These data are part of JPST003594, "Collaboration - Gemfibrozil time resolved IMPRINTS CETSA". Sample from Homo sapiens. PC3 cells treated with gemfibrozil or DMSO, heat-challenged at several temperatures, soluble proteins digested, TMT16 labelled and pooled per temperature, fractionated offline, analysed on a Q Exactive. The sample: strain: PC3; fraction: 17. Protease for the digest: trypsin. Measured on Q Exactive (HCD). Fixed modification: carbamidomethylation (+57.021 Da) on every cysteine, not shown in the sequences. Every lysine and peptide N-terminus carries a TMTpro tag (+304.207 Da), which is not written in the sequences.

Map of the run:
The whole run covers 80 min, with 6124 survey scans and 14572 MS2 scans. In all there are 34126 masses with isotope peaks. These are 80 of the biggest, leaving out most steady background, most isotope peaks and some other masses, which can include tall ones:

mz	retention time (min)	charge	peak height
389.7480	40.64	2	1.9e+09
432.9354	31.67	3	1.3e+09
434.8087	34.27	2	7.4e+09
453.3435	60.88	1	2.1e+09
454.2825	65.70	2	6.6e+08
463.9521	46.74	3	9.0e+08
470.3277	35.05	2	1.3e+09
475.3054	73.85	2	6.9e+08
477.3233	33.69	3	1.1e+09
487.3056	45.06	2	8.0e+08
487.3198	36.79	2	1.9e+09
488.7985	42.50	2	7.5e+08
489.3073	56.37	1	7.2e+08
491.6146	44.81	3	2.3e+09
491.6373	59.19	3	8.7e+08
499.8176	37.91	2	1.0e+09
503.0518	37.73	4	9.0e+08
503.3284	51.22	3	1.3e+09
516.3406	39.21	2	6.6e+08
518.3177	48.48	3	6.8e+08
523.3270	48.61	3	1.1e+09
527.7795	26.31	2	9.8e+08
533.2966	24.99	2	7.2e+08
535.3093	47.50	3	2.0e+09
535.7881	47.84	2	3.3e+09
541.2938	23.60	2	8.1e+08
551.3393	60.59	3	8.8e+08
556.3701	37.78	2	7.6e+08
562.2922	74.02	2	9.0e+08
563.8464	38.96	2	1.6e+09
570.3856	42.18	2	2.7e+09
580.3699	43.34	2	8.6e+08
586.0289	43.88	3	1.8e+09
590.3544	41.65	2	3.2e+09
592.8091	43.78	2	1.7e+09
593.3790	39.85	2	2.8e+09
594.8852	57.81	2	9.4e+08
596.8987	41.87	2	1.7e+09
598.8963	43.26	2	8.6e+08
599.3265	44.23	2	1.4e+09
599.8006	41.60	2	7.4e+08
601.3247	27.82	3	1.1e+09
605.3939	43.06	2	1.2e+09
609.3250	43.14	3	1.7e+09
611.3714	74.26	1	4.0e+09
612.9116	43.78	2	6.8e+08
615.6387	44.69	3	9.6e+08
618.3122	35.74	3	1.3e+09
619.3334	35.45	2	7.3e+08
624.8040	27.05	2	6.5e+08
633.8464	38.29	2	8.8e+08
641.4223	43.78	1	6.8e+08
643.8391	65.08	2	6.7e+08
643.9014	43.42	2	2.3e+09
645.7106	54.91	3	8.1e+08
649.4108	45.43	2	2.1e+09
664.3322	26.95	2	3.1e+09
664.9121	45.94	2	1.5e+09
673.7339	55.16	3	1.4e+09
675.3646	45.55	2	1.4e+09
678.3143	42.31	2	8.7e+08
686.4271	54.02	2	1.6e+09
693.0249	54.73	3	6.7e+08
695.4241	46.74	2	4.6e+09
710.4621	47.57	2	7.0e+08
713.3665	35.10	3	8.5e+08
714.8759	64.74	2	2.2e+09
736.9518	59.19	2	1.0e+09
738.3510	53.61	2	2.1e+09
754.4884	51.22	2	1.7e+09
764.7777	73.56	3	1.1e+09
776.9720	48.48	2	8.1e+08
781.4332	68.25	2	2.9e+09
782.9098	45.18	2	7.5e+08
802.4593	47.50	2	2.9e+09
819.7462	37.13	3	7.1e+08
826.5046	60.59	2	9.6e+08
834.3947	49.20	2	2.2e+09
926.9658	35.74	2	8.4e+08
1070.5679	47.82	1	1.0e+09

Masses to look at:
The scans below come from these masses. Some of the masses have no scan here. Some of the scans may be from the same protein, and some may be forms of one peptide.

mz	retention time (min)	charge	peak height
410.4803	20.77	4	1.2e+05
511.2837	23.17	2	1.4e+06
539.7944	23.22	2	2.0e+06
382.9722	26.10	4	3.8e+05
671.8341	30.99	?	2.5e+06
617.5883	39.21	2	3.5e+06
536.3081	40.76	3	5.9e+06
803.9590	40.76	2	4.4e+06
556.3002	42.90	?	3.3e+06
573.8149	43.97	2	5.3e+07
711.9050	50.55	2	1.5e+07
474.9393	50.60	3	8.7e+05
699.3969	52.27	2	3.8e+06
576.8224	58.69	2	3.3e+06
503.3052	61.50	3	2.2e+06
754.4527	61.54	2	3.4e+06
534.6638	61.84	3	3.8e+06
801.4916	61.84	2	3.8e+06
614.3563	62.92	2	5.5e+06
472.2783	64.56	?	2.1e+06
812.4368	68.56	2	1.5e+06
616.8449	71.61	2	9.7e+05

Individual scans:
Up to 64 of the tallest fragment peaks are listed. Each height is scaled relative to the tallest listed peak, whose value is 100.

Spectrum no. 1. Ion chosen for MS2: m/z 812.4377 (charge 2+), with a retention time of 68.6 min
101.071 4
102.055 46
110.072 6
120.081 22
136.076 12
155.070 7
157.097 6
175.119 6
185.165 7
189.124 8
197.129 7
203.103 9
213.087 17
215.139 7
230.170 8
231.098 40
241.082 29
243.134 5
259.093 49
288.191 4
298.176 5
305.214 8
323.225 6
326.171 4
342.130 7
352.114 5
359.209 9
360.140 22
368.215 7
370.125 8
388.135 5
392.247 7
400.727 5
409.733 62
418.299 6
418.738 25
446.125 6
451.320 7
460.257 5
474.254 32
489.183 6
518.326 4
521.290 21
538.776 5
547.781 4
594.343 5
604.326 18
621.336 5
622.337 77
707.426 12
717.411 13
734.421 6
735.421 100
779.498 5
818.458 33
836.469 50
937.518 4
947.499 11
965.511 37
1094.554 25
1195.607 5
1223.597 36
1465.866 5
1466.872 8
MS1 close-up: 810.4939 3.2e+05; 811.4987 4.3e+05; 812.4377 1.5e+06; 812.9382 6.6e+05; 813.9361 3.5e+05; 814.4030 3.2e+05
Proposed peptides:
1) SETITEEELVGL 0.99
Source protein: Carbonyl reductase [NADPH] 1 (CBR1, P16152)
Peaks accounted for:
101.071 4 ?
102.055 46 imm(E)
110.072 6 ?
120.081 22 ?
136.076 12 ?
155.070 7 ?
157.097 6 internal-VG
175.119 6 ?
185.165 7 ?
189.124 8 y2
197.129 7 internal-TI-H2O
203.103 9 internal-ET-CO
213.087 17 internal-ET-H2O
215.139 7 internal-TI
230.170 8 ?
231.098 40 internal-ET
241.082 29 internal-EE-H2O
243.134 5 internal-EL
259.093 49 internal-EE
288.191 4 y3
298.176 5 ?
305.214 8 tag ion
323.225 6 ?
326.171 4 ?
342.130 7 internal-TEE-H2O
352.114 5 ?
359.209 9 ?
360.140 22 internal-TEE
368.215 7 ?
370.125 8 internal-EEE-H2O
388.135 5 internal-EEE
392.247 7 b1
400.727 5 ?
409.733 62 ?
418.299 6 ?
418.738 25 ?
446.125 6 ?
451.320 7 ?
460.257 5 ?
474.254 32 ?
489.183 6 internal-TEEE
518.326 4 ?
521.290 21 b2
538.776 5 ?
547.781 4 ?
594.343 5 a3
604.326 18 b3-H2O
621.336 5 ?
622.337 77 b3
707.426 12 a4
717.411 13 b4-H2O
734.421 6 ?
735.421 100 b4
779.498 5 ?
818.458 33 b5-H2O
836.469 50 b5
937.518 4 a6
947.499 11 b6-H2O
965.511 37 b6
1094.554 25 b7
1195.607 5 a8
1223.597 36 b8
1465.866 5 ?
1466.872 8 ?

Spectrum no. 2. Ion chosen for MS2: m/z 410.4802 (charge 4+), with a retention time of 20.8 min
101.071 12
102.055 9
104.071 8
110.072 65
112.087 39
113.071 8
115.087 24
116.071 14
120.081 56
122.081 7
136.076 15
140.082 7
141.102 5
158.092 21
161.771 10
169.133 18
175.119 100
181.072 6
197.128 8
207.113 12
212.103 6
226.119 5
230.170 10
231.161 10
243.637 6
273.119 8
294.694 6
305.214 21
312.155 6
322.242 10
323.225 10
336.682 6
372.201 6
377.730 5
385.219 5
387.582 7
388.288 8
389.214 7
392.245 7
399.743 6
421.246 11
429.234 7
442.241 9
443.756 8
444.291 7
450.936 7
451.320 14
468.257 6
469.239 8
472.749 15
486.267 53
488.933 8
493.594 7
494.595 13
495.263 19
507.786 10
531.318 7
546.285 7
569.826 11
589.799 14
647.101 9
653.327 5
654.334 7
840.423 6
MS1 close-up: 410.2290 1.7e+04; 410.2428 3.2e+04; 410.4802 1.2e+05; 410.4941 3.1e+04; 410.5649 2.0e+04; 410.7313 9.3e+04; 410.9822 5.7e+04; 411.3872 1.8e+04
Proposed peptides:
1) RSFSSQRPVDR 0.99
Source protein: Protein PRRC2C (PRRC2C, Q9Y520)
Peaks accounted for:
101.071 12 imm(Q)
102.055 9 ?
104.071 8 ?
110.072 65 ?
112.087 39 imm(R-NH3)
113.071 8 ?
115.087 24 ?
116.071 14 ?
120.081 56 imm(F)
122.081 7 ?
136.076 15 ?
140.082 7 ?
141.102 5 ?
158.092 21 y1-NH3
161.771 10 ?
169.133 18 ?
175.119 100 y1
181.072 6 ?
197.128 8 ?
207.113 12 ?
212.103 6 ?
226.119 5 ?
230.170 10 ?
231.161 10 b1^2+
243.637 6 y4^2+
273.119 8 y2-NH3
294.694 6 ?
305.214 21 tag ion
312.155 6 internal-PVD
322.242 10 ?
323.225 10 ?
336.682 6 ?
372.201 6 internal-SQR
377.730 5 ?
385.219 5 b7^3+
387.582 7 ?
388.288 8 ?
389.214 7 y3
392.245 7 ?
399.743 6 ?
421.246 11 ?
429.234 7 y7^2+
442.241 9 ?
443.756 8 ?
444.291 7 ?
450.936 7 ?
451.320 14 ?
468.257 6 y4-H2O
469.239 8 y4-NH3
472.749 15 y8^2+
486.267 53 y4
488.933 8 b10^3+
493.594 7 ?
494.595 13 ?
495.263 19 ?
507.786 10 ?
531.318 7 b2-NH3
546.285 7 y9^2+
569.826 11 ?
589.799 14 y10^2+
647.101 9 ?
653.327 5 ?
654.334 7 ?
840.423 6 ?

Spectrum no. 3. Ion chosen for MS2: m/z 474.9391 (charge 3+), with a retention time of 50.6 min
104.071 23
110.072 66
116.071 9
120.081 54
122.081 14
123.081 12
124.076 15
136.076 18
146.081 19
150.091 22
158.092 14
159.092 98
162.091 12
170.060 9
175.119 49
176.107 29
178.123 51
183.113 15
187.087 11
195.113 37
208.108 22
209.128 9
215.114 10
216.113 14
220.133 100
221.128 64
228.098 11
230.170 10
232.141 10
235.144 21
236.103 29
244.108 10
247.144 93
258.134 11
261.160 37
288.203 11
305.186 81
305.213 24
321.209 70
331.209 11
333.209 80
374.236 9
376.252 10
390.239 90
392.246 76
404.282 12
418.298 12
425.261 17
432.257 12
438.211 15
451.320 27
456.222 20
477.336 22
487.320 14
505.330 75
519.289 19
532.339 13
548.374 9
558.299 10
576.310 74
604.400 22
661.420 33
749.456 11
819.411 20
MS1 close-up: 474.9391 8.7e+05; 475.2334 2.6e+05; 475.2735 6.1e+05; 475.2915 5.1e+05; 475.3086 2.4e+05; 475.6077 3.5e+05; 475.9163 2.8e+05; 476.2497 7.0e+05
Proposed peptides:
1) SIVGWGSTVGR 0.99
Source protein: Mannose-1-phosphate guanylyltransferase regulatory subunit alpha (GMPPA, Q96IJ6)
Peaks accounted for:
104.071 23 ?
110.072 66 ?
116.071 9 ?
120.081 54 ?
122.081 14 ?
123.081 12 ?
124.076 15 ?
136.076 18 ?
146.081 19 ?
150.091 22 ?
158.092 14 y1-NH3
159.092 98 imm(W)
162.091 12 ?
170.060 9 ?
175.119 49 y1
176.107 29 ?
178.123 51 ?
183.113 15 ?
187.087 11 ?
195.113 37 ?
208.108 22 ?
209.128 9 ?
215.114 10 y2-NH3
216.113 14 ?
220.133 100 ?
221.128 64 ?
228.098 11 ?
230.170 10 ?
232.141 10 y2
235.144 21 ?
236.103 29 ?
244.108 10 ?
247.144 93 ?
258.134 11 ?
261.160 37 ?
288.203 11 ?
305.186 81 ?
305.213 24 tag ion
321.209 70 ?
331.209 11 y3
333.209 80 ?
374.236 9 ?
376.252 10 ?
390.239 90 ?
392.246 76 b1
404.282 12 ?
418.298 12 ?
425.261 17 ?
432.257 12 y4
438.211 15 ?
451.320 27 ?
456.222 20 ?
477.336 22 a2
487.320 14 b2-H2O
505.330 75 b2
519.289 19 y5
532.339 13 ?
548.374 9 ?
558.299 10 y6-H2O
576.310 74 y6
604.400 22 b3
661.420 33 b4
749.456 11 ?
819.411 20 y8

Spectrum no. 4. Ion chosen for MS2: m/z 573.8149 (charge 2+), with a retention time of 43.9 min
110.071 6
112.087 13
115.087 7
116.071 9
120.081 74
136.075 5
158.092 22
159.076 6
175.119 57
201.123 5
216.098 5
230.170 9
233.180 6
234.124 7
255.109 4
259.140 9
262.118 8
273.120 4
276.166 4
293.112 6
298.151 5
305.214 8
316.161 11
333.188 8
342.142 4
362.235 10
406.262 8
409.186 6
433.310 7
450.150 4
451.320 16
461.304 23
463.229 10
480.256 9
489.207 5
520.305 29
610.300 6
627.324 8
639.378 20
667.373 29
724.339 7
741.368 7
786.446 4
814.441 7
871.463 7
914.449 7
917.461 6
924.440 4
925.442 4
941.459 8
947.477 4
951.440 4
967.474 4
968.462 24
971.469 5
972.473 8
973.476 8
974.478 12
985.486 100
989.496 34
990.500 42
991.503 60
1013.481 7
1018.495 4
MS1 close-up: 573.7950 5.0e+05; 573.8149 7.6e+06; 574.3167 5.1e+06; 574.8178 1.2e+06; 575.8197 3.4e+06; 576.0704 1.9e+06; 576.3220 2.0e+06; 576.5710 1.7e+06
Proposed peptides:
1) TNFFGTR 0.99
Source protein: Carbonyl reductase [NADPH] 1 (CBR1, P16152)
Peaks accounted for:
110.071 6 ?
112.087 13 imm(R-NH3)
115.087 7 ?
116.071 9 ?
120.081 74 imm(F)
136.075 5 ?
158.092 22 y1-NH3
159.076 6 ?
175.119 57 y1
201.123 5 ?
216.098 5 ?
230.170 9 ?
233.180 6 ?
234.124 7 ?
255.109 4 ?
259.140 9 y2-NH3
262.118 8 ?
273.120 4 ?
276.166 4 y2
293.112 6 ?
298.151 5 ?
305.214 8 tag ion
316.161 11 y3-NH3
333.188 8 y3
342.142 4 ?
362.235 10 ?
406.262 8 b1
409.186 6 internal-NFF
433.310 7 ?
450.150 4 ?
451.320 16 ?
461.304 23 ?
463.229 10 y4-NH3
480.256 9 y4
489.207 5 ?
520.305 29 b2
610.300 6 y5-NH3
627.324 8 y5
639.378 20 a3
667.373 29 b3
724.339 7 y6-NH3
741.368 7 y6
786.446 4 a4
814.441 7 b4
871.463 7 b5
914.449 7 ?
917.461 6 ?
924.440 4 ?
925.442 4 ?
941.459 8 ?
947.477 4 ?
951.440 4 ?
967.474 4 ?
968.462 24 ?
971.469 5 ?
972.473 8 ?
973.476 8 ?
974.478 12 ?
985.486 100 ?
989.496 34 ?
990.500 42 ?
991.503 60 ?
1013.481 7 ?
1018.495 4 ?

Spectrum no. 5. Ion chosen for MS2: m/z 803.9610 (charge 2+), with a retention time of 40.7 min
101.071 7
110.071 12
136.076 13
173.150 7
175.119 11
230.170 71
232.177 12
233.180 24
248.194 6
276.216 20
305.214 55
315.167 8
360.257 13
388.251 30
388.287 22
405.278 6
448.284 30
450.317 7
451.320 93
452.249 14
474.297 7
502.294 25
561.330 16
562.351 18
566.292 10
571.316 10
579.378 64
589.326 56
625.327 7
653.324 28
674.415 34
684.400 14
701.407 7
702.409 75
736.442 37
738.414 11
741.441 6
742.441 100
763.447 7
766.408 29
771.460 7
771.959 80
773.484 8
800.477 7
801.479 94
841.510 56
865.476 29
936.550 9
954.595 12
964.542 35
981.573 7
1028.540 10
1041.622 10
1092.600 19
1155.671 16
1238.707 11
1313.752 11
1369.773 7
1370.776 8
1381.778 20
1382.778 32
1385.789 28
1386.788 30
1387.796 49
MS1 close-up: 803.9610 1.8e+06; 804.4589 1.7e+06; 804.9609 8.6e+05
Proposed peptides:
1) M(+15.99)NSIVYQK 0.99
Source protein: Protein PRRC2C (PRRC2C, Q9Y520)
Peaks accounted for:
101.071 7 imm(Q)
110.071 12 ?
136.076 13 imm(Y)
173.150 7 ?
175.119 11 ?
230.170 71 ?
232.177 12 ?
233.180 24 ?
248.194 6 ?
276.216 20 ?
305.214 55 tag ion
315.167 8 internal-NSI
360.257 13 ?
388.251 30 ?
388.287 22 ?
405.278 6 ?
448.284 30 ?
450.317 7 ?
451.320 93 y1
452.249 14 b1
474.297 7 ?
502.294 25 b2-CH4SO
561.330 16 ?
562.351 18 y2-NH3
566.292 10 b2
571.316 10 ?
579.378 64 y2
589.326 56 b3-CH4SO
625.327 7 a3
653.324 28 b3
674.415 34 ?
684.400 14 ?
701.407 7 ?
702.409 75 b4-CH4SO
736.442 37 ?
738.414 11 a4
741.441 6 ?
742.441 100 y3
763.447 7 ?
766.408 29 b4
771.460 7 ?
771.959 80 prec-CH4SO^2+
773.484 8 ?
800.477 7 ?
801.479 94 b5-CH4SO
841.510 56 y4
865.476 29 b5
936.550 9 ?
954.595 12 y5
964.542 35 b6-CH4SO
981.573 7 ?
1028.540 10 b6
1041.622 10 y6
1092.600 19 b7-CH4SO
1155.671 16 y7
1238.707 11 ?
1313.752 11 ?
1369.773 7 ?
1370.776 8 ?
1381.778 20 ?
1382.778 32 ?
1385.789 28 ?
1386.788 30 ?
1387.796 49 ?

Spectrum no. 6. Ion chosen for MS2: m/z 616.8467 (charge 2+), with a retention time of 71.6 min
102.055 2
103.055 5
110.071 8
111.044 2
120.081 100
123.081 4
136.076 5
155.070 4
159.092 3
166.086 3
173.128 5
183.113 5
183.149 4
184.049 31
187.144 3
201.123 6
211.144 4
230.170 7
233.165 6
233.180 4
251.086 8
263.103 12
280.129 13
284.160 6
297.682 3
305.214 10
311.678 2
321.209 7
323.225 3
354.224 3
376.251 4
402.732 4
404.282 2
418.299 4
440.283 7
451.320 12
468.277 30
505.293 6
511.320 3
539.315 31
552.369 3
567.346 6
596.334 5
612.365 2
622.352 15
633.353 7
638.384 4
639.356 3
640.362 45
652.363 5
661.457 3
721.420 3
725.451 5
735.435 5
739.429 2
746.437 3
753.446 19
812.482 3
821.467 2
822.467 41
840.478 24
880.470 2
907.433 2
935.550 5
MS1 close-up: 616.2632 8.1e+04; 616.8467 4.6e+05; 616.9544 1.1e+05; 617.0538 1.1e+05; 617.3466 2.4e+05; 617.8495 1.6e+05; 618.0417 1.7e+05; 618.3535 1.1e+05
Proposed peptides:
1) YATLSLFN 0.99
Source protein: Protein PRRC2C (PRRC2C, Q9Y520)
Peaks accounted for:
102.055 2 ?
103.055 5 ?
110.071 8 ?
111.044 2 ?
120.081 100 imm(F)
123.081 4 ?
136.076 5 imm(Y)
155.070 4 ?
159.092 3 ?
166.086 3 ?
173.128 5 internal-LS-CO
183.113 5 internal-LS-H2O
183.149 4 ?
184.049 31 ?
187.144 3 ?
201.123 6 internal-LS
211.144 4 ?
230.170 7 ?
233.165 6 ?
233.180 4 ?
251.086 8 ?
263.103 12 y2-NH3
280.129 13 y2
284.160 6 ?
297.682 3 ?
305.214 10 tag ion
311.678 2 ?
321.209 7 ?
323.225 3 ?
354.224 3 ?
376.251 4 ?
402.732 4 ?
404.282 2 ?
418.299 4 ?
440.283 7 a1
451.320 12 ?
468.277 30 b1
505.293 6 ?
511.320 3 a2
539.315 31 b2
552.369 3 ?
567.346 6 ?
596.334 5 ?
612.365 2 a3
622.352 15 b3-H2O
633.353 7 ?
638.384 4 ?
639.356 3 ?
640.362 45 b3
652.363 5 ?
661.457 3 ?
721.420 3 ?
725.451 5 a4
735.435 5 b4-H2O
739.429 2 ?
746.437 3 ?
753.446 19 b4
812.482 3 a5
821.467 2 ?
822.467 41 b5-H2O
840.478 24 b5
880.470 2 ?
907.433 2 ?
935.550 5 b6-H2O

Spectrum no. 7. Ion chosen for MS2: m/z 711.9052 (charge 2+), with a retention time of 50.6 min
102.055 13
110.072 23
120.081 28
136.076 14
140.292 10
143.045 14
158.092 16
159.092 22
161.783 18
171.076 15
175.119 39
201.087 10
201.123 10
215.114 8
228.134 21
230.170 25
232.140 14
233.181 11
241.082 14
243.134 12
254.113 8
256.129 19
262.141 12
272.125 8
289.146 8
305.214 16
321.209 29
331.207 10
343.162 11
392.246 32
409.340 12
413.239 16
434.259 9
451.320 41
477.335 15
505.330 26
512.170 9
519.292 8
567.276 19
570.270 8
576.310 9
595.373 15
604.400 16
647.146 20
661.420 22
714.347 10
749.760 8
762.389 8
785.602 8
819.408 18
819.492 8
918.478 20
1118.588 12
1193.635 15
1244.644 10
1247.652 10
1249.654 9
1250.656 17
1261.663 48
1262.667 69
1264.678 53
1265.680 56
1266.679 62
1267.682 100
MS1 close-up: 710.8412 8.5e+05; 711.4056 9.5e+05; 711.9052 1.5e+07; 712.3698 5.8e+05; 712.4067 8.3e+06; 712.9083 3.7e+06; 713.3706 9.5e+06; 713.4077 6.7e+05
Same neutral mass as scan 3, at another charge and at about the same time. Shared peaks include scan 3's b3, b4, y1, y2, y3, y5, y6 and y8.
Proposed peptides:
1) SIVGWGSTVGR 0.99
Source protein: Mannose-1-phosphate guanylyltransferase regulatory subunit alpha (GMPPA, Q96IJ6)
Peaks accounted for:
102.055 13 ?
110.072 23 ?
120.081 28 ?
136.076 14 ?
140.292 10 ?
143.045 14 ?
158.092 16 y1-NH3
159.092 22 imm(W)
161.783 18 ?
171.076 15 ?
175.119 39 y1
201.087 10 ?
201.123 10 ?
215.114 8 y2-NH3
228.134 21 ?
230.170 25 ?
232.140 14 y2
233.181 11 ?
241.082 14 ?
243.134 12 ?
254.113 8 ?
256.129 19 ?
262.141 12 ?
272.125 8 ?
289.146 8 ?
305.214 16 tag ion
321.209 29 ?
331.207 10 y3
343.162 11 ?
392.246 32 b1
409.340 12 ?
413.239 16 ?
434.259 9 ?
451.320 41 ?
477.335 15 a2
505.330 26 b2
512.170 9 ?
519.292 8 y5
567.276 19 ?
570.270 8 ?
576.310 9 y6
595.373 15 ?
604.400 16 b3
647.146 20 ?
661.420 22 b4
714.347 10 ?
749.760 8 ?
762.389 8 y7
785.602 8 ?
819.408 18 y8
819.492 8 ?
918.478 20 y9
1118.588 12 ?
1193.635 15 ?
1244.644 10 ?
1247.652 10 ?
1249.654 9 ?
1250.656 17 ?
1261.663 48 ?
1262.667 69 ?
1264.678 53 ?
1265.680 56 ?
1266.679 62 ?
1267.682 100 ?

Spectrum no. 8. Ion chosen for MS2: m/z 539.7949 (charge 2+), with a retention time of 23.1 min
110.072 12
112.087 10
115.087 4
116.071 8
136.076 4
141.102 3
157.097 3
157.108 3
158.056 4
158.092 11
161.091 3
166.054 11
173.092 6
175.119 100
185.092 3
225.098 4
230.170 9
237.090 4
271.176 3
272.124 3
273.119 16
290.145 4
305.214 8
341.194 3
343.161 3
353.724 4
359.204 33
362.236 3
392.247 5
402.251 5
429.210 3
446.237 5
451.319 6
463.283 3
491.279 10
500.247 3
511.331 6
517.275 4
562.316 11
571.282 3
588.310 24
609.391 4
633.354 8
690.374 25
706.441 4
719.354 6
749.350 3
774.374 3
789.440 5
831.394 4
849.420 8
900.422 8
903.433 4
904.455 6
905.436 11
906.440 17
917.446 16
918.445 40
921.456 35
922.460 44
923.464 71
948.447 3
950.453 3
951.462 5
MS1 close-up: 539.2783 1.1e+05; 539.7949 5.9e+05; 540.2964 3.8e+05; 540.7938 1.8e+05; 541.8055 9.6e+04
Proposed peptides:
1) GEAAGVDR 0.99
Source protein: Uncharacterized protein C1orf122 (C1orf122, Q6ZSJ8)
Peaks accounted for:
110.072 12 ?
112.087 10 imm(R-NH3)
115.087 4 ?
116.071 8 ?
136.076 4 ?
141.102 3 ?
157.097 3 ?
157.108 3 y1-H2O
158.056 4 ?
158.092 11 y1-NH3
161.091 3 ?
166.054 11 ?
173.092 6 ?
175.119 100 y1
185.092 3 ?
225.098 4 ?
230.170 9 ?
237.090 4 ?
271.176 3 ?
272.124 3 internal-EAA
273.119 16 y2-NH3
290.145 4 y2
305.214 8 tag ion
341.194 3 ?
343.161 3 internal-AGVD
353.724 4 ?
359.204 33 ?
362.236 3 b1
392.247 5 ?
402.251 5 ?
429.210 3 y4-NH3
446.237 5 y4
451.319 6 ?
463.283 3 a2
491.279 10 b2
500.247 3 y5-NH3
511.331 6 ?
517.275 4 y5
562.316 11 b3
571.282 3 y6-NH3
588.310 24 y6
609.391 4 ?
633.354 8 b4
690.374 25 b5
706.441 4 ?
719.354 6 ?
749.350 3 ?
774.374 3 ?
789.440 5 b6
831.394 4 ?
849.420 8 ?
900.422 8 ?
903.433 4 ?
904.455 6 ?
905.436 11 ?
906.440 17 ?
917.446 16 ?
918.445 40 ?
921.456 35 ?
922.460 44 ?
923.464 71 ?
948.447 3 ?
950.453 3 ?
951.462 5 ?

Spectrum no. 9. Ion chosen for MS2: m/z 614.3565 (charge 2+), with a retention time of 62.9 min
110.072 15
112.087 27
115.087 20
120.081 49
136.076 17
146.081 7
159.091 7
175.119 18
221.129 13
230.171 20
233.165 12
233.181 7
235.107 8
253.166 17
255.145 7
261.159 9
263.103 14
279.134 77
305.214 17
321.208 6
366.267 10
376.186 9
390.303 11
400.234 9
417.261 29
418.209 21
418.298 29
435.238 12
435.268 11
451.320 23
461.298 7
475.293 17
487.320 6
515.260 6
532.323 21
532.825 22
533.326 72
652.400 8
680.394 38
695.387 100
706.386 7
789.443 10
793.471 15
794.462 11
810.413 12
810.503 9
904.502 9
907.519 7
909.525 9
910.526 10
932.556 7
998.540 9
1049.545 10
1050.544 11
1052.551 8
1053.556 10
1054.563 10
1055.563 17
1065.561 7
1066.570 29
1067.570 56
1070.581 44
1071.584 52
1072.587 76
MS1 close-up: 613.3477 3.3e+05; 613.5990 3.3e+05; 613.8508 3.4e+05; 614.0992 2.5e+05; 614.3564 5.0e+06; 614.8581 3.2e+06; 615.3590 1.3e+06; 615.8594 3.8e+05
Proposed peptides: not identified

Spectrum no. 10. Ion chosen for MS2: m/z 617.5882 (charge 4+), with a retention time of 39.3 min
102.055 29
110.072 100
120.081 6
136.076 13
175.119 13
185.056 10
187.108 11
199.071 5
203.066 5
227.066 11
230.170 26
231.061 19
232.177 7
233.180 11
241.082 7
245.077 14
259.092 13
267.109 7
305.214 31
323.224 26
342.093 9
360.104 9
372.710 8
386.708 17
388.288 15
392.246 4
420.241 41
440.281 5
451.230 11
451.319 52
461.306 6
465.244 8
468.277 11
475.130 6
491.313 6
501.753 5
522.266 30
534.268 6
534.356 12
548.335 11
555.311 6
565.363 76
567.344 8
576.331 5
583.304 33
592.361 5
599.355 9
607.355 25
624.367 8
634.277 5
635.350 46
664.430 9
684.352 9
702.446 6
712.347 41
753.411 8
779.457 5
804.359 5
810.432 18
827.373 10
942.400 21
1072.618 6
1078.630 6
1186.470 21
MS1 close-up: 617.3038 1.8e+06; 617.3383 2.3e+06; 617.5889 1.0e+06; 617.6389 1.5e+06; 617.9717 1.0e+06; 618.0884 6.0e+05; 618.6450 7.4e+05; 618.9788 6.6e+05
Proposed peptides: unidentified

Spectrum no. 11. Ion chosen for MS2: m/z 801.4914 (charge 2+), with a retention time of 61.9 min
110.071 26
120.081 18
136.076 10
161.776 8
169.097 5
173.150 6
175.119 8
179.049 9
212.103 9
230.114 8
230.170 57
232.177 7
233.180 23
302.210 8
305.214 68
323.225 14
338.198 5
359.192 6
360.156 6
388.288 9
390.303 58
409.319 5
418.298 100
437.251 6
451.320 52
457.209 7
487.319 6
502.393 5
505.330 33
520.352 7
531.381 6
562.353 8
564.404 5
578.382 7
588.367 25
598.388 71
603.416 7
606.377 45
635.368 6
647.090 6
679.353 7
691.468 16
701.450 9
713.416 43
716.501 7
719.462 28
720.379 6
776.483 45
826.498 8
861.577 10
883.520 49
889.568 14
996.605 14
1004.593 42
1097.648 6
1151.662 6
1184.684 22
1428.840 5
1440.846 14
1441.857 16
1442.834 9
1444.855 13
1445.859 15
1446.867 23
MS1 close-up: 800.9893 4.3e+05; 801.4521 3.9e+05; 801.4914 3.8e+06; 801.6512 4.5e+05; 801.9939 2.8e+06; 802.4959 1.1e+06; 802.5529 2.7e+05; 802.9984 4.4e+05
Proposed peptides:
1) ISTIGIDFK 0.99
Source protein: Ras-related protein Rab-10 (RAB10, P61026) (or a close relative)
Peaks accounted for:
110.071 26 ?
120.081 18 imm(F)
136.076 10 ?
161.776 8 ?
169.097 5 ?
173.150 6 ?
175.119 8 ?
179.049 9 ?
212.103 9 ?
230.114 8 ?
230.170 57 ?
232.177 7 ?
233.180 23 ?
302.210 8 ?
305.214 68 tag ion
323.225 14 ?
338.198 5 ?
359.192 6 internal-STIG
360.156 6 ?
388.288 9 ?
390.303 58 a1
409.319 5 ?
418.298 100 b1
437.251 6 ?
451.320 52 y1
457.209 7 ?
487.319 6 b2-H2O
502.393 5 ?
505.330 33 b2
520.352 7 ?
531.381 6 ?
562.353 8 ?
564.404 5 ?
578.382 7 a3
588.367 25 b3-H2O
598.388 71 y2
603.416 7 ?
606.377 45 b3
635.368 6 ?
647.090 6 ?
679.353 7 ?
691.468 16 a4
701.450 9 b4-H2O
713.416 43 y3
716.501 7 ?
719.462 28 b4
720.379 6 ?
776.483 45 b5
826.498 8 y4
861.577 10 a6
883.520 49 y5
889.568 14 b6
996.605 14 y6
1004.593 42 b7
1097.648 6 y7
1151.662 6 b8
1184.684 22 y8
1428.840 5 ?
1440.846 14 ?
1441.857 16 ?
1442.834 9 ?
1444.855 13 ?
1445.859 15 ?
1446.867 23 ?

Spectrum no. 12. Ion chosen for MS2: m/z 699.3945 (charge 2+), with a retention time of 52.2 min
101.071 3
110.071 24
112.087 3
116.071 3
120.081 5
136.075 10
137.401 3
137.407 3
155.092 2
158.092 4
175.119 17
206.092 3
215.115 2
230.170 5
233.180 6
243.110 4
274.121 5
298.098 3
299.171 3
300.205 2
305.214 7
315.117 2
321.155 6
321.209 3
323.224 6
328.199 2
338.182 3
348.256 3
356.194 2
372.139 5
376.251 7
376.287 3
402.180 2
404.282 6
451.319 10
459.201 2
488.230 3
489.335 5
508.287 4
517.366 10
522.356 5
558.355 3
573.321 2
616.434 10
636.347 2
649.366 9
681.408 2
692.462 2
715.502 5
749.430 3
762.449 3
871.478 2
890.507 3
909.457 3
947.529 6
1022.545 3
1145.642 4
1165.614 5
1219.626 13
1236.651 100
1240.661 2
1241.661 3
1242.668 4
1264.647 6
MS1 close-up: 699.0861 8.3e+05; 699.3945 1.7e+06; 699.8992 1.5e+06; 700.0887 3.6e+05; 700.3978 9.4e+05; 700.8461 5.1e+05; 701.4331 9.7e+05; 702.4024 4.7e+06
Proposed peptides:
1) ALCLQGIYR 0.90
Source protein: Rho GTPase-activating protein 29 (ARHGAP29, Q52LW3)
Peaks accounted for:
101.071 3 imm(Q)
110.071 24 ?
112.087 3 imm(R-NH3)
116.071 3 ?
120.081 5 ?
136.075 10 imm(Y)
137.401 3 ?
137.407 3 ?
155.092 2 ?
158.092 4 y1-NH3
175.119 17 y1
206.092 3 ?
215.115 2 ?
230.170 5 ?
233.180 6 ?
243.110 4 ?
274.121 5 ?
298.098 3 ?
299.171 3 internal-LQG
300.205 2 ?
305.214 7 tag ion
315.117 2 ?
321.155 6 y2-NH3
321.209 3 ?
323.224 6 ?
328.199 2 ?
338.182 3 y2
348.256 3 a1
356.194 2 ?
372.139 5 ?
376.251 7 b1
376.287 3 ?
402.180 2 internal-CLQ
404.282 6 ?
451.319 10 ?
459.201 2 internal-CLQG
488.230 3 ?
489.335 5 b2
508.287 4 y4
517.366 10 ?
522.356 5 ?
558.355 3 ?
573.321 2 ?
616.434 10 ?
636.347 2 y5
649.366 9 b3
681.408 2 ?
692.462 2 ?
715.502 5 ?
749.430 3 y6
762.449 3 b4
871.478 2 ?
890.507 3 b5
909.457 3 y7
947.529 6 b6
1022.545 3 y8
1145.642 4 ?
1165.614 5 ?
1219.626 13 ?
1236.651 100 ?
1240.661 2 ?
1241.661 3 ?
1242.668 4 ?
1264.647 6 ?

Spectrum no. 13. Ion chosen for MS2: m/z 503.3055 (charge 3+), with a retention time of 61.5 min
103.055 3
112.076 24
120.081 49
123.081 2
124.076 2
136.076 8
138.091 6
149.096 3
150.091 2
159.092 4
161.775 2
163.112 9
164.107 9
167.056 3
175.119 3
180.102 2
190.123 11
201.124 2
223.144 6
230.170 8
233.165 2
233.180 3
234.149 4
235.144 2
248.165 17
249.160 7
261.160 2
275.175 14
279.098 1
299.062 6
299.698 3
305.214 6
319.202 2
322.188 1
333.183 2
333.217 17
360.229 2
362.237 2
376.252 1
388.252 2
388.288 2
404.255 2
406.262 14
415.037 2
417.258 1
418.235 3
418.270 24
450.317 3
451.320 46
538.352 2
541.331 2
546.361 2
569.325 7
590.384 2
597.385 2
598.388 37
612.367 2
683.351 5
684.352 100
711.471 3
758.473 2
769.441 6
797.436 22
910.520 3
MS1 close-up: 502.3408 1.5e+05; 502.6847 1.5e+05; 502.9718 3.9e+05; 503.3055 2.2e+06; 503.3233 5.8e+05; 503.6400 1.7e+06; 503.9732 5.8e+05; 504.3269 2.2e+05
Proposed peptides:
1) TYDLLFK 0.99
Source protein: Ras-related protein Rab-10 (RAB10, P61026)
Peaks accounted for:
103.055 3 ?
112.076 24 ?
120.081 49 imm(F)
123.081 2 ?
124.076 2 ?
136.076 8 imm(Y)
138.091 6 ?
149.096 3 ?
150.091 2 ?
159.092 4 ?
161.775 2 ?
163.112 9 ?
164.107 9 ?
167.056 3 ?
175.119 3 ?
180.102 2 ?
190.123 11 ?
201.124 2 ?
223.144 6 ?
230.170 8 ?
233.165 2 internal-LF-CO
233.180 3 ?
234.149 4 ?
235.144 2 ?
248.165 17 ?
249.160 7 ?
261.160 2 internal-LF
275.175 14 ?
279.098 1 internal-YD
299.062 6 ?
299.698 3 y2^2+
305.214 6 tag ion
319.202 2 ?
322.188 1 ?
333.183 2 ?
333.217 17 ?
360.229 2 ?
362.237 2 ?
376.252 1 ?
388.252 2 ?
388.288 2 ?
404.255 2 ?
406.262 14 b1
415.037 2 ?
417.258 1 ?
418.235 3 ?
418.270 24 ?
450.317 3 ?
451.320 46 y1
538.352 2 ?
541.331 2 a2
546.361 2 ?
569.325 7 b2
590.384 2 ?
597.385 2 ?
598.388 37 y2
612.367 2 ?
683.351 5 ?
684.352 100 b3
711.471 3 y3
758.473 2 ?
769.441 6 a4
797.436 22 b4
910.520 3 b5

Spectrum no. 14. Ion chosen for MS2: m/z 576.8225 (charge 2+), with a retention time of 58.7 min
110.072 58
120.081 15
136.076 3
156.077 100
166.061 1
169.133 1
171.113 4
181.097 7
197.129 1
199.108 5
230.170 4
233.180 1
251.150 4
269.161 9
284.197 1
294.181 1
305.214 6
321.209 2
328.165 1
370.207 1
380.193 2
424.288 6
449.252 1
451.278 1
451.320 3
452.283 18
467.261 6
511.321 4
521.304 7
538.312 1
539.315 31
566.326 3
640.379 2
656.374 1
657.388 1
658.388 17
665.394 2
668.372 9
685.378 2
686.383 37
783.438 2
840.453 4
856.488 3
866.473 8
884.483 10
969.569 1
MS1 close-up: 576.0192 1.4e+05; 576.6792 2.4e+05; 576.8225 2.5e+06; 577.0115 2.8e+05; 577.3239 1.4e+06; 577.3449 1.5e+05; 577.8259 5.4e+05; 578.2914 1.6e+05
Proposed peptides:
1) FSFPTIH 0.99
Source protein: Geranylgeranyl pyrophosphate synthase (GGPS1, O95749)
Peaks accounted for:
110.072 58 imm(H)
120.081 15 imm(F)
136.076 3 ?
156.077 100 y1
166.061 1 ?
169.133 1 ?
171.113 4 internal-PT-CO
181.097 7 internal-PT-H2O
197.129 1 ?
199.108 5 internal-PT
230.170 4 ?
233.180 1 ?
251.150 4 y2-H2O
269.161 9 y2
284.197 1 ?
294.181 1 ?
305.214 6 tag ion
321.209 2 ?
328.165 1 ?
370.207 1 y3
380.193 2 ?
424.288 6 a1
449.252 1 y4-H2O
451.278 1 ?
451.320 3 ?
452.283 18 b1
467.261 6 y4
511.321 4 a2
521.304 7 b2-H2O
538.312 1 ?
539.315 31 b2
566.326 3 ?
640.379 2 ?
656.374 1 ?
657.388 1 ?
658.388 17 a3
665.394 2 ?
668.372 9 b3-H2O
685.378 2 ?
686.383 37 b3
783.438 2 b4
840.453 4 ?
856.488 3 a5
866.473 8 b5-H2O
884.483 10 b5
969.569 1 ?

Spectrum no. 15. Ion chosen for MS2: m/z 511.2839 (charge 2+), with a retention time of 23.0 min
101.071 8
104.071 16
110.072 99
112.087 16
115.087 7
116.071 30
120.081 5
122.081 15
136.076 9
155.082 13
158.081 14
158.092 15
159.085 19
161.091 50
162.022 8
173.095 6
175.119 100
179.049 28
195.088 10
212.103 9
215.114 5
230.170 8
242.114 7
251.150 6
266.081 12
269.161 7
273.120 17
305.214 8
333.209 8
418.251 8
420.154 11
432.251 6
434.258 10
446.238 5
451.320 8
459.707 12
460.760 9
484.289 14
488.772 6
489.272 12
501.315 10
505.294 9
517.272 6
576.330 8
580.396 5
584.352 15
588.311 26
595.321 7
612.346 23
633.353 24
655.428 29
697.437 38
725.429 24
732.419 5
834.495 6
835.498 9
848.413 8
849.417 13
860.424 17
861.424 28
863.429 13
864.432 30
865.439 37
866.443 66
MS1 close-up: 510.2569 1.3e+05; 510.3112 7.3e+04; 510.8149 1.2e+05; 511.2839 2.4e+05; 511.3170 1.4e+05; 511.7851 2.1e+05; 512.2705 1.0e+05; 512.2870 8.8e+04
Relative to scan 8, this peptide measures about 57.02 Da lighter. Recurring here: scan 8's y1, y4, y5 and y6. Shifted by that mass: that scan's b2 to 434.258 (b1 here), b3 to 505.294 (b2 here), b4 to 576.330 (b3 here), b5 to 633.353 (b4 here), b6 to 732.419 (b5 here).
Proposed peptides:
1) EAAGVDR 0.99
Source protein: Uncharacterized protein C1orf122 (C1orf122, Q6ZSJ8)
Peaks accounted for:
101.071 8 ?
104.071 16 ?
110.072 99 ?
112.087 16 imm(R-NH3)
115.087 7 ?
116.071 30 ?
120.081 5 ?
122.081 15 ?
136.076 9 ?
155.082 13 ?
158.081 14 ?
158.092 15 y1-NH3
159.085 19 ?
161.091 50 ?
162.022 8 ?
173.095 6 ?
175.119 100 y1
179.049 28 ?
195.088 10 ?
212.103 9 ?
215.114 5 ?
230.170 8 ?
242.114 7 ?
251.150 6 ?
266.081 12 ?
269.161 7 ?
273.120 17 y2-NH3
305.214 8 tag ion
333.209 8 ?
418.251 8 ?
420.154 11 ?
432.251 6 ?
434.258 10 b1
446.238 5 y4
451.320 8 ?
459.707 12 ?
460.760 9 ?
484.289 14 ?
488.772 6 ?
489.272 12 ?
501.315 10 ?
505.294 9 b2
517.272 6 y5
576.330 8 b3
580.396 5 ?
584.352 15 ?
588.311 26 y6
595.321 7 ?
612.346 23 ?
633.353 24 b4
655.428 29 ?
697.437 38 ?
725.429 24 ?
732.419 5 b5
834.495 6 ?
835.498 9 ?
848.413 8 ?
849.417 13 ?
860.424 17 ?
861.424 28 ?
863.429 13 ?
864.432 30 ?
865.439 37 ?
866.443 66 ?

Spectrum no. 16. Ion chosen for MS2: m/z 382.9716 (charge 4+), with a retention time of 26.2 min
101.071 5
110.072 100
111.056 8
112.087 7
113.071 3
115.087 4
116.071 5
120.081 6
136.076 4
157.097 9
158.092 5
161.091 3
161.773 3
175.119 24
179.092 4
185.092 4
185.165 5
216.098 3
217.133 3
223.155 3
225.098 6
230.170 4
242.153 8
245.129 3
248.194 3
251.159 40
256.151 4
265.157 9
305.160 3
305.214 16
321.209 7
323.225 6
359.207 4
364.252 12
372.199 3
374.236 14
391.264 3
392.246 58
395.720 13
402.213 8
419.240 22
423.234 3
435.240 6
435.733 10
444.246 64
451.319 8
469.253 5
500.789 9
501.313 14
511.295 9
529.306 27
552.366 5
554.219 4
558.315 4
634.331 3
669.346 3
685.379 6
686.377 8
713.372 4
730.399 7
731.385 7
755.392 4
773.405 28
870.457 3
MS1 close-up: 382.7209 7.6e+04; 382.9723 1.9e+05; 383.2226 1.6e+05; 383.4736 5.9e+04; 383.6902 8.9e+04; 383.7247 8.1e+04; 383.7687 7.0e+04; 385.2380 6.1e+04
Proposed peptides:
1) SHLPSQRPFR 0.99
Source protein: 5'-nucleotidase domain-containing protein 1 (NT5DC1, Q5TFE4)
Peaks accounted for:
101.071 5 imm(Q)
110.072 100 imm(H)
111.056 8 ?
112.087 7 imm(R-NH3)
113.071 3 ?
115.087 4 ?
116.071 5 ?
120.081 6 imm(F)
136.076 4 ?
157.097 9 internal-PS-CO
158.092 5 y1-NH3
161.091 3 ?
161.773 3 ?
175.119 24 y1
179.092 4 ?
185.092 4 internal-PS
185.165 5 ?
216.098 3 internal-SQ
217.133 3 internal-PF-CO
223.155 3 ?
225.098 6 ?
230.170 4 ?
242.153 8 ?
245.129 3 internal-PF
248.194 3 ?
251.159 40 ?
256.151 4 b2-H2O^2+
265.157 9 b2^2+
305.160 3 y2-NH3
305.214 16 tag ion
321.209 7 ?
323.225 6 ?
359.207 4 ?
364.252 12 a1
372.199 3 internal-SQR
374.236 14 ?
391.264 3 ?
392.246 58 b1
395.720 13 y6^2+
402.213 8 y3-NH3
419.240 22 y3
423.234 3 ?
435.240 6 y7-H2O^2+
435.733 10 y7-NH3^2+
444.246 64 y7^2+
451.319 8 ?
469.253 5 b6-NH3^2+
500.789 9 y8^2+
501.313 14 a2
511.295 9 b2-H2O
529.306 27 b2
552.366 5 ?
554.219 4 ?
558.315 4 y4-NH3
634.331 3 ?
669.346 3 ?
685.379 6 ?
686.377 8 y5-NH3
713.372 4 internal-PSQRPF
730.399 7 ?
731.385 7 ?
755.392 4 ?
773.405 28 y6-NH3
870.457 3 y7-NH3

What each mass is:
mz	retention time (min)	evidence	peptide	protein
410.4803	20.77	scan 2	RSFSSQRPVDR	PRRC2C
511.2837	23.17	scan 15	EAAGVDR	C1orf122
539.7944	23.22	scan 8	GEAAGVDR	C1orf122
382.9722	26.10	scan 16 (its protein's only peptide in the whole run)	SHLPSQRPFR	NT5DC1 (rests on one peptide)
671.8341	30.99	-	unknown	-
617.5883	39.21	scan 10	unknown	-
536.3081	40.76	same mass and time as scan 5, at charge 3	M(+15.99)NSIVYQK	PRRC2C
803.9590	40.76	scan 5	M(+15.99)NSIVYQK	PRRC2C
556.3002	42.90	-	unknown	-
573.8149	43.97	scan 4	TNFFGTR	CBR1
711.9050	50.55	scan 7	SIVGWGSTVGR	GMPPA
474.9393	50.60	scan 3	SIVGWGSTVGR	GMPPA
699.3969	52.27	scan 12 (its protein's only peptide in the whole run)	ALCLQGIYR	ARHGAP29 (rests on one peptide)
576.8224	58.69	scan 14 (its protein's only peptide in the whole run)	FSFPTIH	GGPS1 (rests on one peptide)
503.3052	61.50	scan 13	TYDLLFK	RAB10
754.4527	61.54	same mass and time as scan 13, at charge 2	TYDLLFK	RAB10
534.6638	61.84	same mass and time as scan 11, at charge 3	ISTIGIDFK	RAB10 (or a close relative)
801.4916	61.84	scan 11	ISTIGIDFK	RAB10 (or a close relative)
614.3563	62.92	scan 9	unknown	-
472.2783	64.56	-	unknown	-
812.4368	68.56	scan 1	SETITEEELVGL	CBR1
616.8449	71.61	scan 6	YATLSLFN	PRRC2C

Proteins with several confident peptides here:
- Scans 1 and 4: 2 peptides of Carbonyl reductase [NADPH] 1 (CBR1, P16152). These scans cover residues 113-119 and 160-171 of its 277 residues.
- Scans 2, 5 and 6: 3 peptides of Protein PRRC2C (PRRC2C, Q9Y520). These scans cover residues 17-24, 1541-1551 and 2702-2709 of its 2896 residues.
- Scans 8 and 15: 2 peptides of Uncharacterized protein C1orf122 (C1orf122, Q6ZSJ8). These scans cover residues 12-19 of its 110 residues.
- Scans 11 and 13: 2 peptides of Ras-related protein Rab-10 (RAB10, P61026). These scans cover residues 5-11 and 39-47 of its 200 residues. 1 of the peptides could also come from a close relative.